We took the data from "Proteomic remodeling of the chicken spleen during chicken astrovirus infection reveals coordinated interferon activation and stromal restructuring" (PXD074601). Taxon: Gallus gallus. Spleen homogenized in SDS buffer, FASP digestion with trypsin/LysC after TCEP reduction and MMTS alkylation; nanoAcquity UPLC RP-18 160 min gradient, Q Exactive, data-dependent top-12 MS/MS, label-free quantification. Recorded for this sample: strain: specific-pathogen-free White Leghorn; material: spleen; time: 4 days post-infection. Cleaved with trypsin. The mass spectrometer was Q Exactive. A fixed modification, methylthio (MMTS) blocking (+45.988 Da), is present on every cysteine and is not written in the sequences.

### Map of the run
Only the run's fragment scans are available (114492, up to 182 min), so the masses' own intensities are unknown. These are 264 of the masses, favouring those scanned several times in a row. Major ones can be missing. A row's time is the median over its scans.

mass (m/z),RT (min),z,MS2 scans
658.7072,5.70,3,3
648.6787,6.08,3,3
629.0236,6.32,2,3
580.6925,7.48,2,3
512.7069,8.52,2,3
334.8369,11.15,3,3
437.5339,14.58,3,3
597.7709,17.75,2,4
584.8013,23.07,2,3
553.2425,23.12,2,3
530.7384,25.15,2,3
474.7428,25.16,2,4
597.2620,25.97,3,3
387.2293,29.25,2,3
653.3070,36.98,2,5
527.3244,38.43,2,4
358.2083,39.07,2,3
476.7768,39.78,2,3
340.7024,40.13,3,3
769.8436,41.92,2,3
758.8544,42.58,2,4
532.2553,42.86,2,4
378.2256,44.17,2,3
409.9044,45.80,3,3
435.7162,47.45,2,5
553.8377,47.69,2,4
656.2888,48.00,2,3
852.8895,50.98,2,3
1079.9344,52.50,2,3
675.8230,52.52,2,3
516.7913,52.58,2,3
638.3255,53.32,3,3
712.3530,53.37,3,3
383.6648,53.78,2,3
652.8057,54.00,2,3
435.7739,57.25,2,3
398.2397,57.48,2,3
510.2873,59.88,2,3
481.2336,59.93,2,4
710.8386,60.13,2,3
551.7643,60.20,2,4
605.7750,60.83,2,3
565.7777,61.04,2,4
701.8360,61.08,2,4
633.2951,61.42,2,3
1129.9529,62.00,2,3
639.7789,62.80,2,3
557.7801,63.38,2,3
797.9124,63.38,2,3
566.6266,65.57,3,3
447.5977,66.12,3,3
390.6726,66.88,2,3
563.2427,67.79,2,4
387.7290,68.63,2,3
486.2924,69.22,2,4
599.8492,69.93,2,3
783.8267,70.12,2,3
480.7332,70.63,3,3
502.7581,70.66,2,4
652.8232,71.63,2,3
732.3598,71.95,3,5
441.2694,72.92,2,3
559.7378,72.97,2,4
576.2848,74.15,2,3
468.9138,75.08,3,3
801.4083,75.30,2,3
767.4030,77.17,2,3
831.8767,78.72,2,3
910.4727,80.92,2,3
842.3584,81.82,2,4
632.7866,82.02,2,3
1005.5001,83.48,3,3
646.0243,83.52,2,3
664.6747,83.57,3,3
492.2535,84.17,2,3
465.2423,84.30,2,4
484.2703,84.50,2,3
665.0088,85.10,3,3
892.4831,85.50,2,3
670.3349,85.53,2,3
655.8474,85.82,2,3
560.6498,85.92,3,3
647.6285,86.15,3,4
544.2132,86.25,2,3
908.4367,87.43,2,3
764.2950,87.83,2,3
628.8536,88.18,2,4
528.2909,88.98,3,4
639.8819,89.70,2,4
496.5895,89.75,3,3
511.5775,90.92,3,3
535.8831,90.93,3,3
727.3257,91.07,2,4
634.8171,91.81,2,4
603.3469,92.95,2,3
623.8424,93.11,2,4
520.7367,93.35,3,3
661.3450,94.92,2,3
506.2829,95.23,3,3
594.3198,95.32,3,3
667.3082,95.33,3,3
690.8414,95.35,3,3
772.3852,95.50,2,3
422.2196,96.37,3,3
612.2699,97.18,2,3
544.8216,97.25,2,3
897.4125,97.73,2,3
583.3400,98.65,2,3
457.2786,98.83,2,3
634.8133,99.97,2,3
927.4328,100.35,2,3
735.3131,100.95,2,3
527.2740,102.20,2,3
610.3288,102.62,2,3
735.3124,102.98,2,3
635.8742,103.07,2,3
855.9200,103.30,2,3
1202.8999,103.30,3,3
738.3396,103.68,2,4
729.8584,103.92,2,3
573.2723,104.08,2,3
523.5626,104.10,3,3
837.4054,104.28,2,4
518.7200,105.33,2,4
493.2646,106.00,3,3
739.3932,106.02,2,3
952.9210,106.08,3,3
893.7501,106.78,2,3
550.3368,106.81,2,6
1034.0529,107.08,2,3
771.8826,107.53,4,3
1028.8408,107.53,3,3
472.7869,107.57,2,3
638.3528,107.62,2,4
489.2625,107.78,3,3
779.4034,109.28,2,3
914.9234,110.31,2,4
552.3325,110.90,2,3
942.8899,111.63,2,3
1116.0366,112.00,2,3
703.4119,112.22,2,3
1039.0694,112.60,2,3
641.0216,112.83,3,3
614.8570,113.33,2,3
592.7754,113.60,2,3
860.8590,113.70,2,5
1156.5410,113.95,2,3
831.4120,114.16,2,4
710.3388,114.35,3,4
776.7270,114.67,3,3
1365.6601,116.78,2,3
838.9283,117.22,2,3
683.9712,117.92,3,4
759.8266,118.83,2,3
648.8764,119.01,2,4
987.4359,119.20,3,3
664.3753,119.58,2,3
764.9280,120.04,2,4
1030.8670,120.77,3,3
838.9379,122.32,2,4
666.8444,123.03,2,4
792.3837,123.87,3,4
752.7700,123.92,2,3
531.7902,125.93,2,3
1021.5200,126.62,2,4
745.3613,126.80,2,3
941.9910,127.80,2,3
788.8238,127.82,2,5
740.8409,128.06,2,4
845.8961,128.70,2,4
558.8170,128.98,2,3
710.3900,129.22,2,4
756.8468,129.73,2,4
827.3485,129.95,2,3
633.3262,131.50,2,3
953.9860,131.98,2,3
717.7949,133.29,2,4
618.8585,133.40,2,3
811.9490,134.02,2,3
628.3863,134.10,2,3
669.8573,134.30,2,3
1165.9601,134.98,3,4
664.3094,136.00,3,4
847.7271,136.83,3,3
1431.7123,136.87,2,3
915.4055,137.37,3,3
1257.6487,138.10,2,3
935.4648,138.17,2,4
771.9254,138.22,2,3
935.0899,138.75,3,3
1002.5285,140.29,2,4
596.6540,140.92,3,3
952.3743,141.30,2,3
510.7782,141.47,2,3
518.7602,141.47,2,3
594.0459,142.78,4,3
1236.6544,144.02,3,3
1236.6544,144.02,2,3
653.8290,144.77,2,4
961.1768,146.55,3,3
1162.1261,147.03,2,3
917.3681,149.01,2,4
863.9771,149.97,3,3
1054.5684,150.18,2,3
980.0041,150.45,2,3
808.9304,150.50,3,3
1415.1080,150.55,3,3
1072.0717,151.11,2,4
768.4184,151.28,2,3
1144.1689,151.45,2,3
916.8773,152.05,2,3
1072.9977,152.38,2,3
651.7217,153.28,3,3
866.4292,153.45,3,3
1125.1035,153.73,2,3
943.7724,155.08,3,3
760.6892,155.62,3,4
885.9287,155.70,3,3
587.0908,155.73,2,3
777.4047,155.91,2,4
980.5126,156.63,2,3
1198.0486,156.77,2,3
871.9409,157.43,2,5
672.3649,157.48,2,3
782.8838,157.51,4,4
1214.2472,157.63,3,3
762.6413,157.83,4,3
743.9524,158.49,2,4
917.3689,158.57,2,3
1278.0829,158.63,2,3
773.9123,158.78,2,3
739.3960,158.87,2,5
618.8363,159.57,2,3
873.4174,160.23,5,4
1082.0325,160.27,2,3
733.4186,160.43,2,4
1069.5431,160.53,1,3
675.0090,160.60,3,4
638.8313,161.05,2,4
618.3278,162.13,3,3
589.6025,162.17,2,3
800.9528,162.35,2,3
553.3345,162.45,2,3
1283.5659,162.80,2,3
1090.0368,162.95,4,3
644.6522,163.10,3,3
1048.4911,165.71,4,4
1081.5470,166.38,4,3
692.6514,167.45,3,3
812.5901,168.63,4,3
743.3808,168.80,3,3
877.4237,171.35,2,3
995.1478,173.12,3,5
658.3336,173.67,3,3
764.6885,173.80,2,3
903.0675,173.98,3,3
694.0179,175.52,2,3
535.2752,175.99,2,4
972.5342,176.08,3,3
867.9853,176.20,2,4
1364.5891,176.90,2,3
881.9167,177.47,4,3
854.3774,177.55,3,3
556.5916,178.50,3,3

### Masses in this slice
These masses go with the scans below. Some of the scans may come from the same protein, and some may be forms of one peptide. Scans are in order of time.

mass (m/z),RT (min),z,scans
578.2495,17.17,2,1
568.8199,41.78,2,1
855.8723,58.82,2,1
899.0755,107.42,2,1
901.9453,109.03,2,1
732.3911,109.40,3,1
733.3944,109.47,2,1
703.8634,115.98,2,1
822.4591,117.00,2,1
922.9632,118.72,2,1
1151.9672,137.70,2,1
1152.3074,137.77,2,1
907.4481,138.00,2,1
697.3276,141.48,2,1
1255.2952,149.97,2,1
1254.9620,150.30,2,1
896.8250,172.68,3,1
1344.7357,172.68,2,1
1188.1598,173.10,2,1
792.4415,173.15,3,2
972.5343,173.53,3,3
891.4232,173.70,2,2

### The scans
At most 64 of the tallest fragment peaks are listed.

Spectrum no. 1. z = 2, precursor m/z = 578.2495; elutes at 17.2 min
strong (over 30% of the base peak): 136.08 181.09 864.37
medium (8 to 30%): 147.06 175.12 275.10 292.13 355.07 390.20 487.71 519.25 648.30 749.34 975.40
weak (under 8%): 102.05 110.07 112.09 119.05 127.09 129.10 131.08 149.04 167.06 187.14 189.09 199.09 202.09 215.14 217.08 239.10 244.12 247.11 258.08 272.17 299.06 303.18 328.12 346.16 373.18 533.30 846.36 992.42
Ranked matches:
#1 YQDTEESQR, probability 0.99
Interpreted peaks: 102.05 [Imm-E], 112.09 [Imm-R-NH3], 136.08 [Imm-Y], 175.12 [y1], 189.09 [internal DT-CO], 217.08 [internal DT], 275.10 [b2-NH3], 292.13 [b2], 303.18 [y2], 373.18 [y3-NH3], 487.71 [y8-H2O++], 519.25 [y4], 648.30 [y5], 749.34 [y6], 846.36 [y7-H2O], 864.37 [y7], 975.40 [y8-NH3], 992.42 [y8]

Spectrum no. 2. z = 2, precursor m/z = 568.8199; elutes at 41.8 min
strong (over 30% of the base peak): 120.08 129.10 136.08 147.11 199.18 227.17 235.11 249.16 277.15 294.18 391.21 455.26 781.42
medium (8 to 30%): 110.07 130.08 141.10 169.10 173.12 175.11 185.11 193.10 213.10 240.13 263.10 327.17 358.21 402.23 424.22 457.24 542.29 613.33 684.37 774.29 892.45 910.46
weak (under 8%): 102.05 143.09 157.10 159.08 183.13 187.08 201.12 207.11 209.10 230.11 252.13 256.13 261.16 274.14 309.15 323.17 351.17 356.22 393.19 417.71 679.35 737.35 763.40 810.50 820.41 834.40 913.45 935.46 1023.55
Ranked matches:
#1 LLEPAASPPNK, probability 0.99
Interpreted peaks: 102.05 [Imm-E], 129.10 [y1-H2O], 147.11 [y1], 199.18 [a2], 230.11 [internal AAS], 256.13 [internal ASP], 261.16 [y2], 327.17 [internal PAAS], 356.22 [b3], 358.21 [y3], 391.21 [y8++], 424.22 [internal PAASP], 455.26 [y4], 542.29 [y5], 613.33 [y6], 684.37 [y7], 763.40 [y8-H2O], 781.42 [y8], 892.45 [y9-H2O], 910.46 [y9], 1023.55 [y10]

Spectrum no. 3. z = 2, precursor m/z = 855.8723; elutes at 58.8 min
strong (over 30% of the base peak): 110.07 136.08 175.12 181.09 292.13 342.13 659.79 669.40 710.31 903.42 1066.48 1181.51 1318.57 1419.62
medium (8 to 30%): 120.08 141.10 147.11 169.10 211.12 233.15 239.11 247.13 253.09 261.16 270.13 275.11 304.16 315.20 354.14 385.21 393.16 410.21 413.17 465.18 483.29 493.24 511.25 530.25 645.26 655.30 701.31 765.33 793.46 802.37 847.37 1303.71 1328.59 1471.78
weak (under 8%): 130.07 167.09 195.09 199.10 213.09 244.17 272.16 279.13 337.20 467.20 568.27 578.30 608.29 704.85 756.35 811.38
Ranked matches:
#1 YQTHDYTFSTYER, probability 0.99
Interpreted peaks: 110.07 [Imm-H], 120.08 [Imm-F], 136.08 [Imm-Y], 175.12 [y1], 211.12 [internal TH-CO], 239.11 [internal TH], 253.09 [internal HD], 292.13 [b2], 304.16 [y2], 568.27 [y4], 645.26 [b5], 655.30 [y5], 659.79 [y10++], 701.31 [y11-H2O++], 710.31 [y11++], 765.33 [y12-H2O++], 802.37 [y6], 903.42 [y7], 1066.48 [y8], 1181.51 [y9], 1318.57 [y10], 1419.62 [y11]

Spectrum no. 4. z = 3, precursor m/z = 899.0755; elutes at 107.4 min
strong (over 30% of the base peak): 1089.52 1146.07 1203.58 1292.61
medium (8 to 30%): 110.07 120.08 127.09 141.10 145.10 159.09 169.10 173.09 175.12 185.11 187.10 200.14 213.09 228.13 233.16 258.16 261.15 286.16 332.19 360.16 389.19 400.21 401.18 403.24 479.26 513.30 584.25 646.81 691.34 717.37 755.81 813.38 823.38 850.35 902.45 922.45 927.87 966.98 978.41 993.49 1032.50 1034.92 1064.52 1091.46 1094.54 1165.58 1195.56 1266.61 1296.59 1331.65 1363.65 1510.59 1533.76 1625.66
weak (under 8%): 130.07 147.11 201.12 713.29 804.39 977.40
Ranked matches:
#1 TAINIIDVSAADSQGMEQHEYMDR with an M+1 precursor, probability 0.99
Interpreted peaks: 110.07 [Imm-H], 145.10 [a2], 173.09 [b2], 175.12 [y1], 400.21 [b4], 513.30 [b5], 584.25 [y4], 713.29 [y5], 755.81 [y12++], 850.35 [y6], 927.87 [y16++], 977.40 [y17++], 978.41 [y7], 1034.92 [y18++], 1091.46 [y19++], 1510.59 [y12], 1625.66 [y13]

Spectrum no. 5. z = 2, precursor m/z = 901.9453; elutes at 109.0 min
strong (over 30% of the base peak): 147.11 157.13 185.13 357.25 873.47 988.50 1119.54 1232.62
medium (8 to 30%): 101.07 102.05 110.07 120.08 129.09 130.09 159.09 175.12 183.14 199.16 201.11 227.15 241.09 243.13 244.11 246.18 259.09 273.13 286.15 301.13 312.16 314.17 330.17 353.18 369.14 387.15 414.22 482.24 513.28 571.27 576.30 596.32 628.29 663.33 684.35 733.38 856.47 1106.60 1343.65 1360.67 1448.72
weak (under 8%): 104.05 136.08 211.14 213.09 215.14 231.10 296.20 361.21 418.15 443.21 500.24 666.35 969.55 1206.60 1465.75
Ranked matches:
#1 ALEEQLMDPLSSQDVK, probability 0.99
Interpreted peaks: 101.07 [Imm-Q], 104.05 [Imm-M], 130.09 [y1-NH3], 157.13 [a2], 185.13 [b2], 215.14 [internal LE-CO], 243.13 [internal LE], 246.18 [y2], 259.09 [internal EE], 314.17 [b3], 361.21 [y3], 369.14 [internal EEQ-H2O], 387.15 [internal EEQ], 443.21 [b4], 500.24 [internal LEEQ], 571.27 [b5], 576.30 [y5], 628.29 [internal PLSSQD], 663.33 [y6], 666.35 [b6-H2O], 684.35 [b6], 873.47 [y8], 988.50 [y9], 1119.54 [y10], 1232.62 [y11], 1343.65 [y12-NH3], 1360.67 [y12]

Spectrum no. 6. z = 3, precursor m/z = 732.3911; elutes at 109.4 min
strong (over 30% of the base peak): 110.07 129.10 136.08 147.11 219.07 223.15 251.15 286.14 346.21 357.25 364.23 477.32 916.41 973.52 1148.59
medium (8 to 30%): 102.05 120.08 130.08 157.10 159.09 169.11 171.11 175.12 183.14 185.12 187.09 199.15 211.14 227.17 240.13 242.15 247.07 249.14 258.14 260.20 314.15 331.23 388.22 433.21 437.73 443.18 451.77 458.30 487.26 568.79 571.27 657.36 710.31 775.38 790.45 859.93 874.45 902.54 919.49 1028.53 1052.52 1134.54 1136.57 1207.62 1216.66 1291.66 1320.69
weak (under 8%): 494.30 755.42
Ranked matches:
#1 HLLLPSEEKPCPAYITPLK, probability 0.99
Interpreted peaks: 102.05 [Imm-E], 110.07 [Imm-H], 129.10 [y1-H2O], 136.08 [Imm-Y], 147.11 [y1], 223.15 [a2], 251.15 [b2], 260.20 [y2], 357.25 [y3], 364.23 [b3], 443.18 [internal PSEE], 451.77 [y8++], 458.30 [y4], 477.32 [b4], 571.27 [internal PSEEK], 790.45 [b7], 859.93 [y15++], 902.54 [y8], 919.49 [b8], 1148.59 [y10]

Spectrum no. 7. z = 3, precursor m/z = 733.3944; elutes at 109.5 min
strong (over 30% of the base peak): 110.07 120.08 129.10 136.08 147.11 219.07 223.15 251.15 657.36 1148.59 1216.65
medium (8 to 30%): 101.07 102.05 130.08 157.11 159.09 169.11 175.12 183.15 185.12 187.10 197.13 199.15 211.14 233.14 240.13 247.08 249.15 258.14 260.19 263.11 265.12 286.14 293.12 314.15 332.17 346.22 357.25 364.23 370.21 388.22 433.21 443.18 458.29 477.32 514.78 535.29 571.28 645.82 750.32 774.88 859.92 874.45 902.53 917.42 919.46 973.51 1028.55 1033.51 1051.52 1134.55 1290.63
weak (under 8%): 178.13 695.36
Ranked matches:
#1 HLLLPSEEKPCPAYITPLK with an M+3 precursor, probability 0.99
Interpreted peaks: 102.05 [Imm-E], 110.07 [Imm-H], 129.10 [y1-H2O], 136.08 [Imm-Y], 147.11 [y1], 233.14 [b2-H2O], 251.15 [b2], 260.19 [y2], 346.22 [b3-H2O], 357.25 [y3], 364.23 [b3], 443.18 [internal PSEE], 477.32 [b4], 859.92 [y15++], 902.53 [y8], 1033.51 [y9-H2O], 1051.52 [y9], 1148.59 [y10]

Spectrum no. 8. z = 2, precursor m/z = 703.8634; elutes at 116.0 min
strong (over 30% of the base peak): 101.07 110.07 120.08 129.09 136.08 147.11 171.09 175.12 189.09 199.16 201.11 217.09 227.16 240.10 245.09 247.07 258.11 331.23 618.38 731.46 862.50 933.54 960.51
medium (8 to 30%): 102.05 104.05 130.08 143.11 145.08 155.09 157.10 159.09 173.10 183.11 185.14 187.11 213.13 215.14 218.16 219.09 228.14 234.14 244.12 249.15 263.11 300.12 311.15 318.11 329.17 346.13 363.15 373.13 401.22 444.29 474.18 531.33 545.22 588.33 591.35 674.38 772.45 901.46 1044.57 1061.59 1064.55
Ranked matches:
#1 TDEQAMLSSILAK, probability 0.99
Interpreted peaks: 102.05 [Imm-E], 104.05 [Imm-M], 189.09 [a2], 331.23 [y3], 346.13 [b3], 373.13 [internal DEQ], 474.18 [b4], 545.22 [b5], 618.38 [y6], 731.46 [y7], 862.50 [y8], 933.54 [y9], 1044.57 [y10-NH3], 1061.59 [y10]

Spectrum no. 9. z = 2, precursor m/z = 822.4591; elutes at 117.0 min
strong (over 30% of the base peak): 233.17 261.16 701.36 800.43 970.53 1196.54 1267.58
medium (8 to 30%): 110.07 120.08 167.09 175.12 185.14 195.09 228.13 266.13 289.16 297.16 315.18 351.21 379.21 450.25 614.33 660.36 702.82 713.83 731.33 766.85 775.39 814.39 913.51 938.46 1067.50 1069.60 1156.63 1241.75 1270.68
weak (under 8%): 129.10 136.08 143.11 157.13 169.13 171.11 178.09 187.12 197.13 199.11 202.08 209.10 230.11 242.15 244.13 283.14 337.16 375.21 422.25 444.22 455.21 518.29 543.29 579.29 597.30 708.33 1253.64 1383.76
Ranked matches:
#1 LFINSVGIVSPVENR, probability 0.99
Interpreted peaks: 120.08 [Imm-F], 171.11 [internal GI], 175.12 [y1], 197.13 [internal PV], 202.08 [internal NS], 228.13 [internal IN], 233.17 [a2], 244.13 [internal SVG], 261.16 [b2], 289.16 [y2], 597.30 [y5-NH3], 614.33 [y5], 701.36 [y6], 800.43 [y7], 913.51 [y8], 970.53 [y9], 1069.60 [y10], 1156.63 [y11], 1253.64 [y12-NH3], 1270.68 [y12], 1383.76 [y13]
Another precursor seems to contribute: IAGHAEEYGAETLER, 2+, precursor 823.40. Ions: 242.15 [b3], 379.21 [b4], 450.25 [b5], 518.29 [y4], 579.29 [b6], 708.33 [b7], 775.39 [y7], 938.46 [y8], 1067.50 [y9], 1196.54 [y10], 1267.58 [y11]

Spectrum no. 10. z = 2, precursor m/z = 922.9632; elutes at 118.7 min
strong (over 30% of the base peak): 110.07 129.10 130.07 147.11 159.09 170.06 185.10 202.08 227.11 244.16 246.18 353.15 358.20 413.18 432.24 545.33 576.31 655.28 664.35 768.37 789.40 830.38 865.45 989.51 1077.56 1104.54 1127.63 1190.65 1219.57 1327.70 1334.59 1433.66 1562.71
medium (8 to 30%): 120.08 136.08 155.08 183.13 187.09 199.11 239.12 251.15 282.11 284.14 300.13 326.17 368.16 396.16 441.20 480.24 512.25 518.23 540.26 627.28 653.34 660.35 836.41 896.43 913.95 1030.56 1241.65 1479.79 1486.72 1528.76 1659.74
Ranked matches:
#1 DPSAFHLGAIFTTENPK, probability 0.99
Interpreted peaks: 110.07 [Imm-H], 120.08 [Imm-F], 147.11 [y1], 353.15 [b4-H2O], 518.23 [b5], 540.26 [internal PSAFH], 653.34 [internal PSAFHL], 655.28 [b6], 664.35 [y12++], 768.37 [b7], 836.41 [y7], 865.45 [y16++], 896.43 [b9], 1077.56 [y10], 1190.65 [y11], 1327.70 [y12]
Another precursor seems to contribute: WPEVDDDSIEDLGEVK, 2+, precursor 923.42. Ions: 246.18 [y2], 284.14 [b2], 413.18 [b3], 512.25 [b4], 545.33 [y5], 660.35 [y6], 789.40 [y7], 989.51 [y9], 1104.54 [y10], 1219.57 [y11], 1334.59 [y12], 1433.66 [y13], 1562.71 [y14]

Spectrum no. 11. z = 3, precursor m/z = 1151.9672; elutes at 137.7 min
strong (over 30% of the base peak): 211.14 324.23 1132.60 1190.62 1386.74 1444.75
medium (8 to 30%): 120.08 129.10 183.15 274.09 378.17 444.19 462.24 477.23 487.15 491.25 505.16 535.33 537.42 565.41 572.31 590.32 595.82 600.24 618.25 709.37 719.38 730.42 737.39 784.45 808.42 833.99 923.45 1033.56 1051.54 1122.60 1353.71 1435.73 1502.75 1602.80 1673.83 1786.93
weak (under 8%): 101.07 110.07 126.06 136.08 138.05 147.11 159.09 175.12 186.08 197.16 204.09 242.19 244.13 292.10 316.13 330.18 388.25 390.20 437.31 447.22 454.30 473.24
Ranked matches:
#1 KLPLLPSLTNQPHQVLASEPVPFTDLQQVSR with an M+1 precursor, probability 0.90
Interpreted peaks: 101.07 [Imm-Q], 110.07 [Imm-H], 120.08 [Imm-F], 175.12 [y1], 183.15 [internal LP-CO], 211.14 [internal LP], 242.19 [b2], 324.23 [internal LPL], 437.31 [internal LPLL], 477.23 [internal FTDL], 565.41 [b5], 595.82 [y10++], 730.42 [y6], 784.45 [b14++], 833.99 [b15++], 1190.62 [y10], 1353.71 [b25-NH3++], 1386.74 [y12], 1435.73 [y26-H2O++], 1444.75 [y26++], 1602.80 [y14], 1673.83 [y15], 1786.93 [y16]

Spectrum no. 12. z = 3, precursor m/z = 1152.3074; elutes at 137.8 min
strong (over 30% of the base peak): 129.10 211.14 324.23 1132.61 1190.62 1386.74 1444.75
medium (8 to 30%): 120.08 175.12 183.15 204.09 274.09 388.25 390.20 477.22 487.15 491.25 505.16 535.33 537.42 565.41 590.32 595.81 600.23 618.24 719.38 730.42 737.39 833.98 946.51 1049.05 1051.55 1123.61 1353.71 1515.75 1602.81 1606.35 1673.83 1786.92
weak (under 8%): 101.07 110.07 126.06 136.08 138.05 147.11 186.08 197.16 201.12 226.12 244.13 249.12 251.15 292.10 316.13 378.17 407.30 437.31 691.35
Ranked matches:
#1 KLPLLPSLTNQPHQVLASEPVPFTDLQQVSR with an M+2 precursor, probability 0.90
Interpreted peaks: 101.07 [Imm-Q], 110.07 [Imm-H], 120.08 [Imm-F], 175.12 [y1], 183.15 [internal LP-CO], 201.12 [internal SL], 211.14 [internal LP], 226.12 [internal QP], 249.12 [internal FT], 324.23 [internal LPL], 437.31 [internal LPLL], 565.41 [b5], 595.81 [y10++], 730.42 [y6], 833.98 [b15++], 946.51 [y8], 1123.61 [b21-NH3++], 1190.62 [y10], 1353.71 [b25-NH3++], 1386.74 [y12], 1444.75 [y26++], 1602.81 [y14], 1606.35 [y29++], 1673.83 [y15], 1786.92 [y16]

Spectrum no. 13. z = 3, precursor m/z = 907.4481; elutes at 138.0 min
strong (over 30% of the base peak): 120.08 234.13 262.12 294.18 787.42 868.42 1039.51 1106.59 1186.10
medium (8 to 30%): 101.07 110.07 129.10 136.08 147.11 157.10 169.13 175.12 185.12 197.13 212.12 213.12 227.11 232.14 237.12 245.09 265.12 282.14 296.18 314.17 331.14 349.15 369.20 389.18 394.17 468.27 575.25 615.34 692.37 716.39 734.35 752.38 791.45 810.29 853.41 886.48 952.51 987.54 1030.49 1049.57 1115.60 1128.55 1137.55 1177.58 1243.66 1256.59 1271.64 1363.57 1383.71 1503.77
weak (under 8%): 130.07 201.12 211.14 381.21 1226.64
Ranked matches:
#1 NFSPPVPEFSNPYQQTVATFVHGR with an M+1 precursor, probability 0.99
Interpreted peaks: 101.07 [Imm-Q], 110.07 [Imm-H], 120.08 [Imm-F], 136.08 [Imm-Y], 197.13 [internal PV], 201.12 [internal TV], 232.14 [y2], 234.13 [a2], 245.09 [b2-NH3], 262.12 [b2], 282.14 [internal SPP], 331.14 [b3-H2O], 349.15 [b3], 369.20 [y3], 381.21 [internal SPPV], 389.18 [internal PYQ], 468.27 [y4], 575.25 [internal PEFSN], 615.34 [y5], 716.39 [y6], 752.38 [y13++], 787.42 [y7], 868.42 [b8], 886.48 [y8], 987.54 [y9], 1030.49 [y18-H2O++], 1039.51 [y18++], 1115.60 [y10], 1177.58 [y21-NH3++], 1186.10 [y21++], 1243.66 [y11], 1503.77 [y13]

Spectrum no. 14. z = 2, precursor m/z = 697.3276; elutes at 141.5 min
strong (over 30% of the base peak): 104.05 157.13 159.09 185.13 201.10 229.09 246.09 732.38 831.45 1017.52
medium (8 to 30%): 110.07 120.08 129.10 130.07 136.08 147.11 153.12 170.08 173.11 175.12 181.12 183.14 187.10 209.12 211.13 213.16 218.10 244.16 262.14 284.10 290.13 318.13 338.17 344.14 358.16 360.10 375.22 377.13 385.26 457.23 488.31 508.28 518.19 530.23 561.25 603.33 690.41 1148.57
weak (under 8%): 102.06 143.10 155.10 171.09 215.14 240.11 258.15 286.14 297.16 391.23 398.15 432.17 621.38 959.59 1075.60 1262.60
Ranked matches:
#1 MNMWVEDILDK, probability 0.99
Interpreted peaks: 102.06 [Imm-E], 104.05 [Imm-M], 147.11 [y1], 159.09 [Imm-W], 218.10 [a2], 246.09 [b2], 262.14 [y2], 290.13 [internal MW-CO], 318.13 [internal MW], 344.14 [internal VED], 358.16 [internal EDI], 360.10 [b3-NH3], 375.22 [y3], 377.13 [b3], 432.17 [internal NMW], 457.23 [internal VEDI], 488.31 [y4], 530.23 [internal WVED], 603.33 [y5], 732.38 [y6], 831.45 [y7], 1017.52 [y8], 1148.57 [y9], 1262.60 [y10]

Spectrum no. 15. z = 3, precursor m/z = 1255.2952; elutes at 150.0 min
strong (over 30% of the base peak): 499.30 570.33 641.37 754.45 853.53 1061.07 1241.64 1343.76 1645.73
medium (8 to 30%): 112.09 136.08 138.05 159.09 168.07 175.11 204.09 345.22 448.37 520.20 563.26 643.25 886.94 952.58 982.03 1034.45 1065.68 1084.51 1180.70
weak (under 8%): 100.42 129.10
Ranked matches:
#1 STGDPVNLYHVTYDTPSGQTGDIYDIVVIAAPLNR with an M+2 precursor, probability 0.90
Interpreted peaks: 112.09 [Imm-R-NH3], 136.08 [Imm-Y], 499.30 [y4], 570.33 [y5], 641.37 [y6], 754.45 [y7], 853.53 [y8], 952.58 [y9], 1065.68 [y10], 1084.51 [b10], 1180.70 [y11], 1343.76 [y12], 1645.73 [b15-H2O]

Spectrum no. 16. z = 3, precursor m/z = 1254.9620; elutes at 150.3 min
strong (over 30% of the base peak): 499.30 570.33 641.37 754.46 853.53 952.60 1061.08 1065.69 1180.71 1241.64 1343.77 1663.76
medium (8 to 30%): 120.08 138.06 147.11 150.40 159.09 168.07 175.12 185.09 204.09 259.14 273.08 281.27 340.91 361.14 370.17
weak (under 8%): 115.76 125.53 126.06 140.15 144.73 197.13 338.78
Ranked matches:
#1 STGDPVNLYHVTYDTPSGQTGDIYDIVVIAAPLNR with an M+1 precursor, probability 0.90
Interpreted peaks: 175.12 [y1], 185.09 [internal PS], 197.13 [internal PV], 361.14 [b4], 370.17 [internal PSGQ], 499.30 [y4], 570.33 [y5], 641.37 [y6], 754.46 [y7], 853.53 [y8], 952.60 [y9], 1065.69 [y10], 1180.71 [y11], 1343.77 [y12], 1663.76 [b15]

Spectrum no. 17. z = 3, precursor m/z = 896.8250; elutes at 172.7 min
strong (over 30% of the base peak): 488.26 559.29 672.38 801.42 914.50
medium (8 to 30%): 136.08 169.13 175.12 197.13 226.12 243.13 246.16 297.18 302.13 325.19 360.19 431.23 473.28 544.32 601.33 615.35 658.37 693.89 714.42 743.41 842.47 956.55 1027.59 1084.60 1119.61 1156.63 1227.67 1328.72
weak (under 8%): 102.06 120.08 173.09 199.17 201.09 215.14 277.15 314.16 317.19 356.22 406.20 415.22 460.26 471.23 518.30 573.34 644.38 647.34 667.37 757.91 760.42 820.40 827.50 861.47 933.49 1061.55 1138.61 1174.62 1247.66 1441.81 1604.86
Ranked matches:
#1 GAPVYLAAVLEYLTAEILELAGNAAR, probability 0.99
Interpreted peaks: 102.06 [Imm-E], 136.08 [Imm-Y], 169.13 [internal PV-CO], 175.12 [y1], 197.13 [internal PV], 215.14 [internal LT], 226.12 [b3], 246.16 [y2], 302.13 [internal TAE], 317.19 [y3], 325.19 [b4], 356.22 [internal EIL], 360.19 [internal PVY], 406.20 [internal LEY], 415.22 [internal LTAE], 431.23 [y4], 471.23 [y5-NH3], 473.28 [internal PVYL], 544.32 [internal PVYLA], 559.29 [y6], 573.34 [a6], 601.33 [b6], 615.35 [internal PVYLAA], 644.38 [a7], 672.38 [b7], 743.41 [b8], 801.42 [y8], 842.47 [b9], 914.50 [y9], 1027.59 [y10], 1084.60 [b11], 1156.63 [y11], 1227.67 [y12], 1247.66 [b12], 1328.72 [y13], 1441.81 [y14], 1604.86 [y15]

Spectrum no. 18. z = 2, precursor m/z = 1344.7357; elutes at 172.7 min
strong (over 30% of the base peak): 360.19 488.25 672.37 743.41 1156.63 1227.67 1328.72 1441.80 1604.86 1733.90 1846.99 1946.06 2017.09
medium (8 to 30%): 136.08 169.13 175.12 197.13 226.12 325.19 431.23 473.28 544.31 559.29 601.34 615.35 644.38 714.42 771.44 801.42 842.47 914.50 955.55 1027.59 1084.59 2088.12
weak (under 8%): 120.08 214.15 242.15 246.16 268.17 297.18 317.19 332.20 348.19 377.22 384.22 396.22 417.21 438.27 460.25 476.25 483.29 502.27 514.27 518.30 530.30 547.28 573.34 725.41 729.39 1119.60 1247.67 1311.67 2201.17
Same neutral mass as scan 17, in a different charge state and at about the same time. Recurring here: that scan's y8, y9, y10, y11, y12, y13, y14 and y15.
Ranked matches:
#1 GAPVYLAAVLEYLTAEILELAGNAAR, probability 0.99
Interpreted peaks: 136.08 [Imm-Y], 175.12 [y1], 197.13 [internal PV], 226.12 [b3], 242.15 [internal AAV], 246.16 [y2], 268.17 [internal APV], 317.19 [y3], 325.19 [b4], 348.19 [internal YLA], 360.19 [internal PVY], 431.23 [y4], 460.25 [a5], 473.28 [internal PVYL], 488.25 [b5], 544.31 [internal PVYLA], 559.29 [y6], 573.34 [a6], 601.34 [b6], 615.35 [internal PVYLAA], 644.38 [a7], 672.37 [b7], 743.41 [b8], 801.42 [y8], 842.47 [b9], 914.50 [y9], 955.55 [b10], 1027.59 [y10], 1156.63 [y11], 1227.67 [y12], 1247.67 [b12], 1328.72 [y13], 1441.80 [y14], 1604.86 [y15], 1733.90 [y16], 1846.99 [y17], 1946.06 [y18], 2017.09 [b19], 2088.12 [y20]

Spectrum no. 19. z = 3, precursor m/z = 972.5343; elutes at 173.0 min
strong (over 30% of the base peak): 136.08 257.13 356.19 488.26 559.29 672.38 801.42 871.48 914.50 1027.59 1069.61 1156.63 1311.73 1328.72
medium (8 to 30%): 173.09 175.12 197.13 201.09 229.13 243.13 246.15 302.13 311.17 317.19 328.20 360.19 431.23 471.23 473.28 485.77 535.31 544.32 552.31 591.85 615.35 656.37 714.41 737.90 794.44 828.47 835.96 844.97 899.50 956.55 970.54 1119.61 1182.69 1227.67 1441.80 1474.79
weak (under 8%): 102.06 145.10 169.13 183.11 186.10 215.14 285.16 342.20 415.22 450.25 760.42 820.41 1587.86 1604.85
Against scan 18, this peptide measures about 227.12 Da heavier. The peaks in common include scan 18's y8, y9, y10, y11, y12, y13, y14 and y15. Shifted by that mass: that scan's b4 to 552.31 (b7 here), b6 to 828.47 (b9 here), b7 to 899.50 (b10 here), b8 to 970.54 (b11 here), b9 to 1069.61 (b12 here).
Ranked matches:
#1 VGAGAPVYLAAVLEYLTAEILELAGNAAR, probability 0.99
Interpreted peaks: 102.06 [Imm-E], 136.08 [Imm-Y], 175.12 [y1], 197.13 [internal PV], 215.14 [internal LT], 229.13 [y2-NH3], 246.15 [y2], 257.13 [internal NAA], 302.13 [internal TAE], 317.19 [y3], 328.20 [a5], 356.19 [b5], 360.19 [internal PVY], 415.22 [internal LTAE], 431.23 [y4], 471.23 [y5-NH3], 473.28 [internal PVYL], 488.26 [y5], 544.32 [internal PVYLA], 552.31 [b7], 559.29 [y6], 615.35 [internal PVYLAA], 672.38 [y7], 801.42 [y8], 828.47 [b9], 899.50 [b10], 914.50 [y9], 970.54 [b11], 1027.59 [y10], 1069.61 [b12], 1156.63 [y11], 1182.69 [b13], 1227.67 [y12], 1311.73 [b14], 1328.72 [y13], 1441.80 [y14], 1474.79 [b15], 1587.86 [b16], 1604.85 [y15]

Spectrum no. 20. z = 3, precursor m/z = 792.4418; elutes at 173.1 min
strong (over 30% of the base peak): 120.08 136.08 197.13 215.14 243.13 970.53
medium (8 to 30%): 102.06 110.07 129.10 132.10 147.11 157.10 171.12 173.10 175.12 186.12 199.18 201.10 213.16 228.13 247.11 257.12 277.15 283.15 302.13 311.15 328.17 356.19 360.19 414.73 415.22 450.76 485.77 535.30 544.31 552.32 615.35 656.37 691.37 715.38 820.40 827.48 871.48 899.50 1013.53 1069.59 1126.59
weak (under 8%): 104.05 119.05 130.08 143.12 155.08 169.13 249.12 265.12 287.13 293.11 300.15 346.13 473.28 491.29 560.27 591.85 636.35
Relative to scan 19, this peptide measures about 540.28 Da lighter. The peaks in common include scan 19's b5, b7, b10, b11 and b12. Shifted by that mass: scan 19's y7 to 132.10 (y1 here).
Ranked matches:
#1 VGAGAPVYLAAVLEYLTAEILEL, probability 0.90
Interpreted peaks: 102.06 [Imm-E], 129.10 [a2], 132.10 [y1], 136.08 [Imm-Y], 157.10 [b2], 228.13 [b3], 243.13 [y2-H2O], 257.12 [internal GAGA], 302.13 [internal TAE], 356.19 [b5], 360.19 [internal PVY], 415.22 [internal LTAE], 473.28 [internal PVYL], 544.31 [internal PVYLA], 552.32 [b7], 615.35 [internal PVYLAA], 715.38 [b8], 899.50 [b10], 970.53 [b11], 1069.59 [b12]

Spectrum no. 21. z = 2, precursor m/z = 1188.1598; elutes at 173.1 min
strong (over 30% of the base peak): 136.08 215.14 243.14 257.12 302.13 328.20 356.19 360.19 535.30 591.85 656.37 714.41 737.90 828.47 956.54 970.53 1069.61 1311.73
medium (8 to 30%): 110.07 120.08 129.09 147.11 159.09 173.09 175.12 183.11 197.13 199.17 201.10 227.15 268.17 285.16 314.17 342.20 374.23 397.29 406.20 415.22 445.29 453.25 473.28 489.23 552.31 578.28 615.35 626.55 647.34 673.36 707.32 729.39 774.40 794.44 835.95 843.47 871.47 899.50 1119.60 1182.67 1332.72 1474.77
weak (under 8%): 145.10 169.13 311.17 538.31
The same neutral mass as scan 20, in a different charge state and at about the same time. Shared peaks include scan 20's b5, b7, b10, b11 and b12.
Ranked matches:
#1 VGAGAPVYLAAVLEYLTAEILEL, probability 0.99
Interpreted peaks: 136.08 [Imm-Y], 243.14 [y2-H2O], 257.12 [internal GAGA], 268.17 [internal APV], 285.16 [b4], 302.13 [internal TAE], 314.17 [internal AEI], 328.20 [a5], 342.20 [internal VLE], 356.19 [b5], 360.19 [internal PVY], 374.23 [y3], 406.20 [internal LEY], 415.22 [internal LTAE], 453.25 [b6], 473.28 [internal PVYL], 552.31 [b7], 615.35 [internal PVYLAA], 828.47 [b9], 899.50 [b10], 970.53 [b11], 1069.61 [b12], 1182.67 [b13], 1311.73 [b14], 1474.77 [b15]

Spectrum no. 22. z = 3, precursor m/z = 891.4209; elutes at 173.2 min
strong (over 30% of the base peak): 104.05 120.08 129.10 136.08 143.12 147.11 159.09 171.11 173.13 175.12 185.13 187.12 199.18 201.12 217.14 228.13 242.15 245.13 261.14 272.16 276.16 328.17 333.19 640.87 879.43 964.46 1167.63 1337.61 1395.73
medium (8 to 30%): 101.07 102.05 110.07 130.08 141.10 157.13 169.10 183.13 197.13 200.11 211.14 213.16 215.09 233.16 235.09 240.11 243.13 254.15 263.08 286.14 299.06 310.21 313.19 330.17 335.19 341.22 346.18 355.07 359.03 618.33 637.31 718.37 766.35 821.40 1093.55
Ranked matches: no confident match

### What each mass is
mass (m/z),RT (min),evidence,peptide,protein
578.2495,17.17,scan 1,YQDTEESQR,NOL6
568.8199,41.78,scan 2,LLEPAASPPNK,LAMTOR1
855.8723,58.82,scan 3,YQTHDYTFSTYER,PCYOX1
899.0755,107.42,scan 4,TAINIIDVSAADSQGMEQHEYMDR with an M+1 precursor,LAMTOR1
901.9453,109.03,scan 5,ALEEQLMDPLSSQDVK,NOL6
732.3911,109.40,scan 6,HLLLPSEEKPCPAYITPLK,NOL6
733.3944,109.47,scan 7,HLLLPSEEKPCPAYITPLK with an M+3 precursor,NOL6
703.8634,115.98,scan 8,TDEQAMLSSILAK,LAMTOR1
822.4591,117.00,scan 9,LFINSVGIVSPVENR,PCYOX1
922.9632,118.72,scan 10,DPSAFHLGAIFTTENPK,PCYOX1
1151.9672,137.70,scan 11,KLPLLPSLTNQPHQVLASEPVPFTDLQQVSR with an M+1 precursor,LAMTOR1
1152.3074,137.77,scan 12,KLPLLPSLTNQPHQVLASEPVPFTDLQQVSR with an M+2 precursor,LAMTOR1
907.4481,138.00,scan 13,NFSPPVPEFSNPYQQTVATFVHGR with an M+1 precursor,PCYOX1
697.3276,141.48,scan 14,MNMWVEDILDK,PCYOX1
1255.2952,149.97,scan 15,STGDPVNLYHVTYDTPSGQTGDIYDIVVIAAPLNR with an M+2 precursor,PCYOX1
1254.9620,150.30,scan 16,STGDPVNLYHVTYDTPSGQTGDIYDIVVIAAPLNR with an M+1 precursor,PCYOX1
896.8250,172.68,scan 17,GAPVYLAAVLEYLTAEILELAGNAAR,Histone H2A-IV (P02263)
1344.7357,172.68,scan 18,GAPVYLAAVLEYLTAEILELAGNAAR,Histone H2A-IV (P02263)
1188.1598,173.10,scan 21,VGAGAPVYLAAVLEYLTAEILEL,Histone H2A-IV (P02263)
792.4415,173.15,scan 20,VGAGAPVYLAAVLEYLTAEILEL,Histone H2A-IV (P02263)
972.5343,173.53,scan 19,VGAGAPVYLAAVLEYLTAEILELAGNAAR,Histone H2A-IV (P02263)
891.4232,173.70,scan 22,unknown,-

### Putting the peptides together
- Scans 1, 5, 6 and 7: 3 peptides of Nucleolar protein 6 (NOL6, A0A8V0Y6V2). These scans cover residues 796-814, 896-904 and 1061-1076 of its 1225 residues.
- Scans 2, 4, 8, 11 and 12: 4 peptides of Ragulator complex protein LAMTOR1 (LAMTOR1, A0A8V0XD39). These scans cover residues 35-45, 62-98 and 118-148 of its 175 residues.
- Scans 3, 9, 10, 13, 14, 15 and 16: 6 peptides of Prenylcysteine oxidase 1 (PCYOX1, A0A8V0Z6I7). These scans cover residues 149-159, 166-178, 282-316, 325-348 and 358-389 of its 502 residues.
- Scans 17, 18, 19, 20 and 21: 3 peptides of Histone H2A-IV (P02263). These scans cover residues 44-72 of its 129 residues.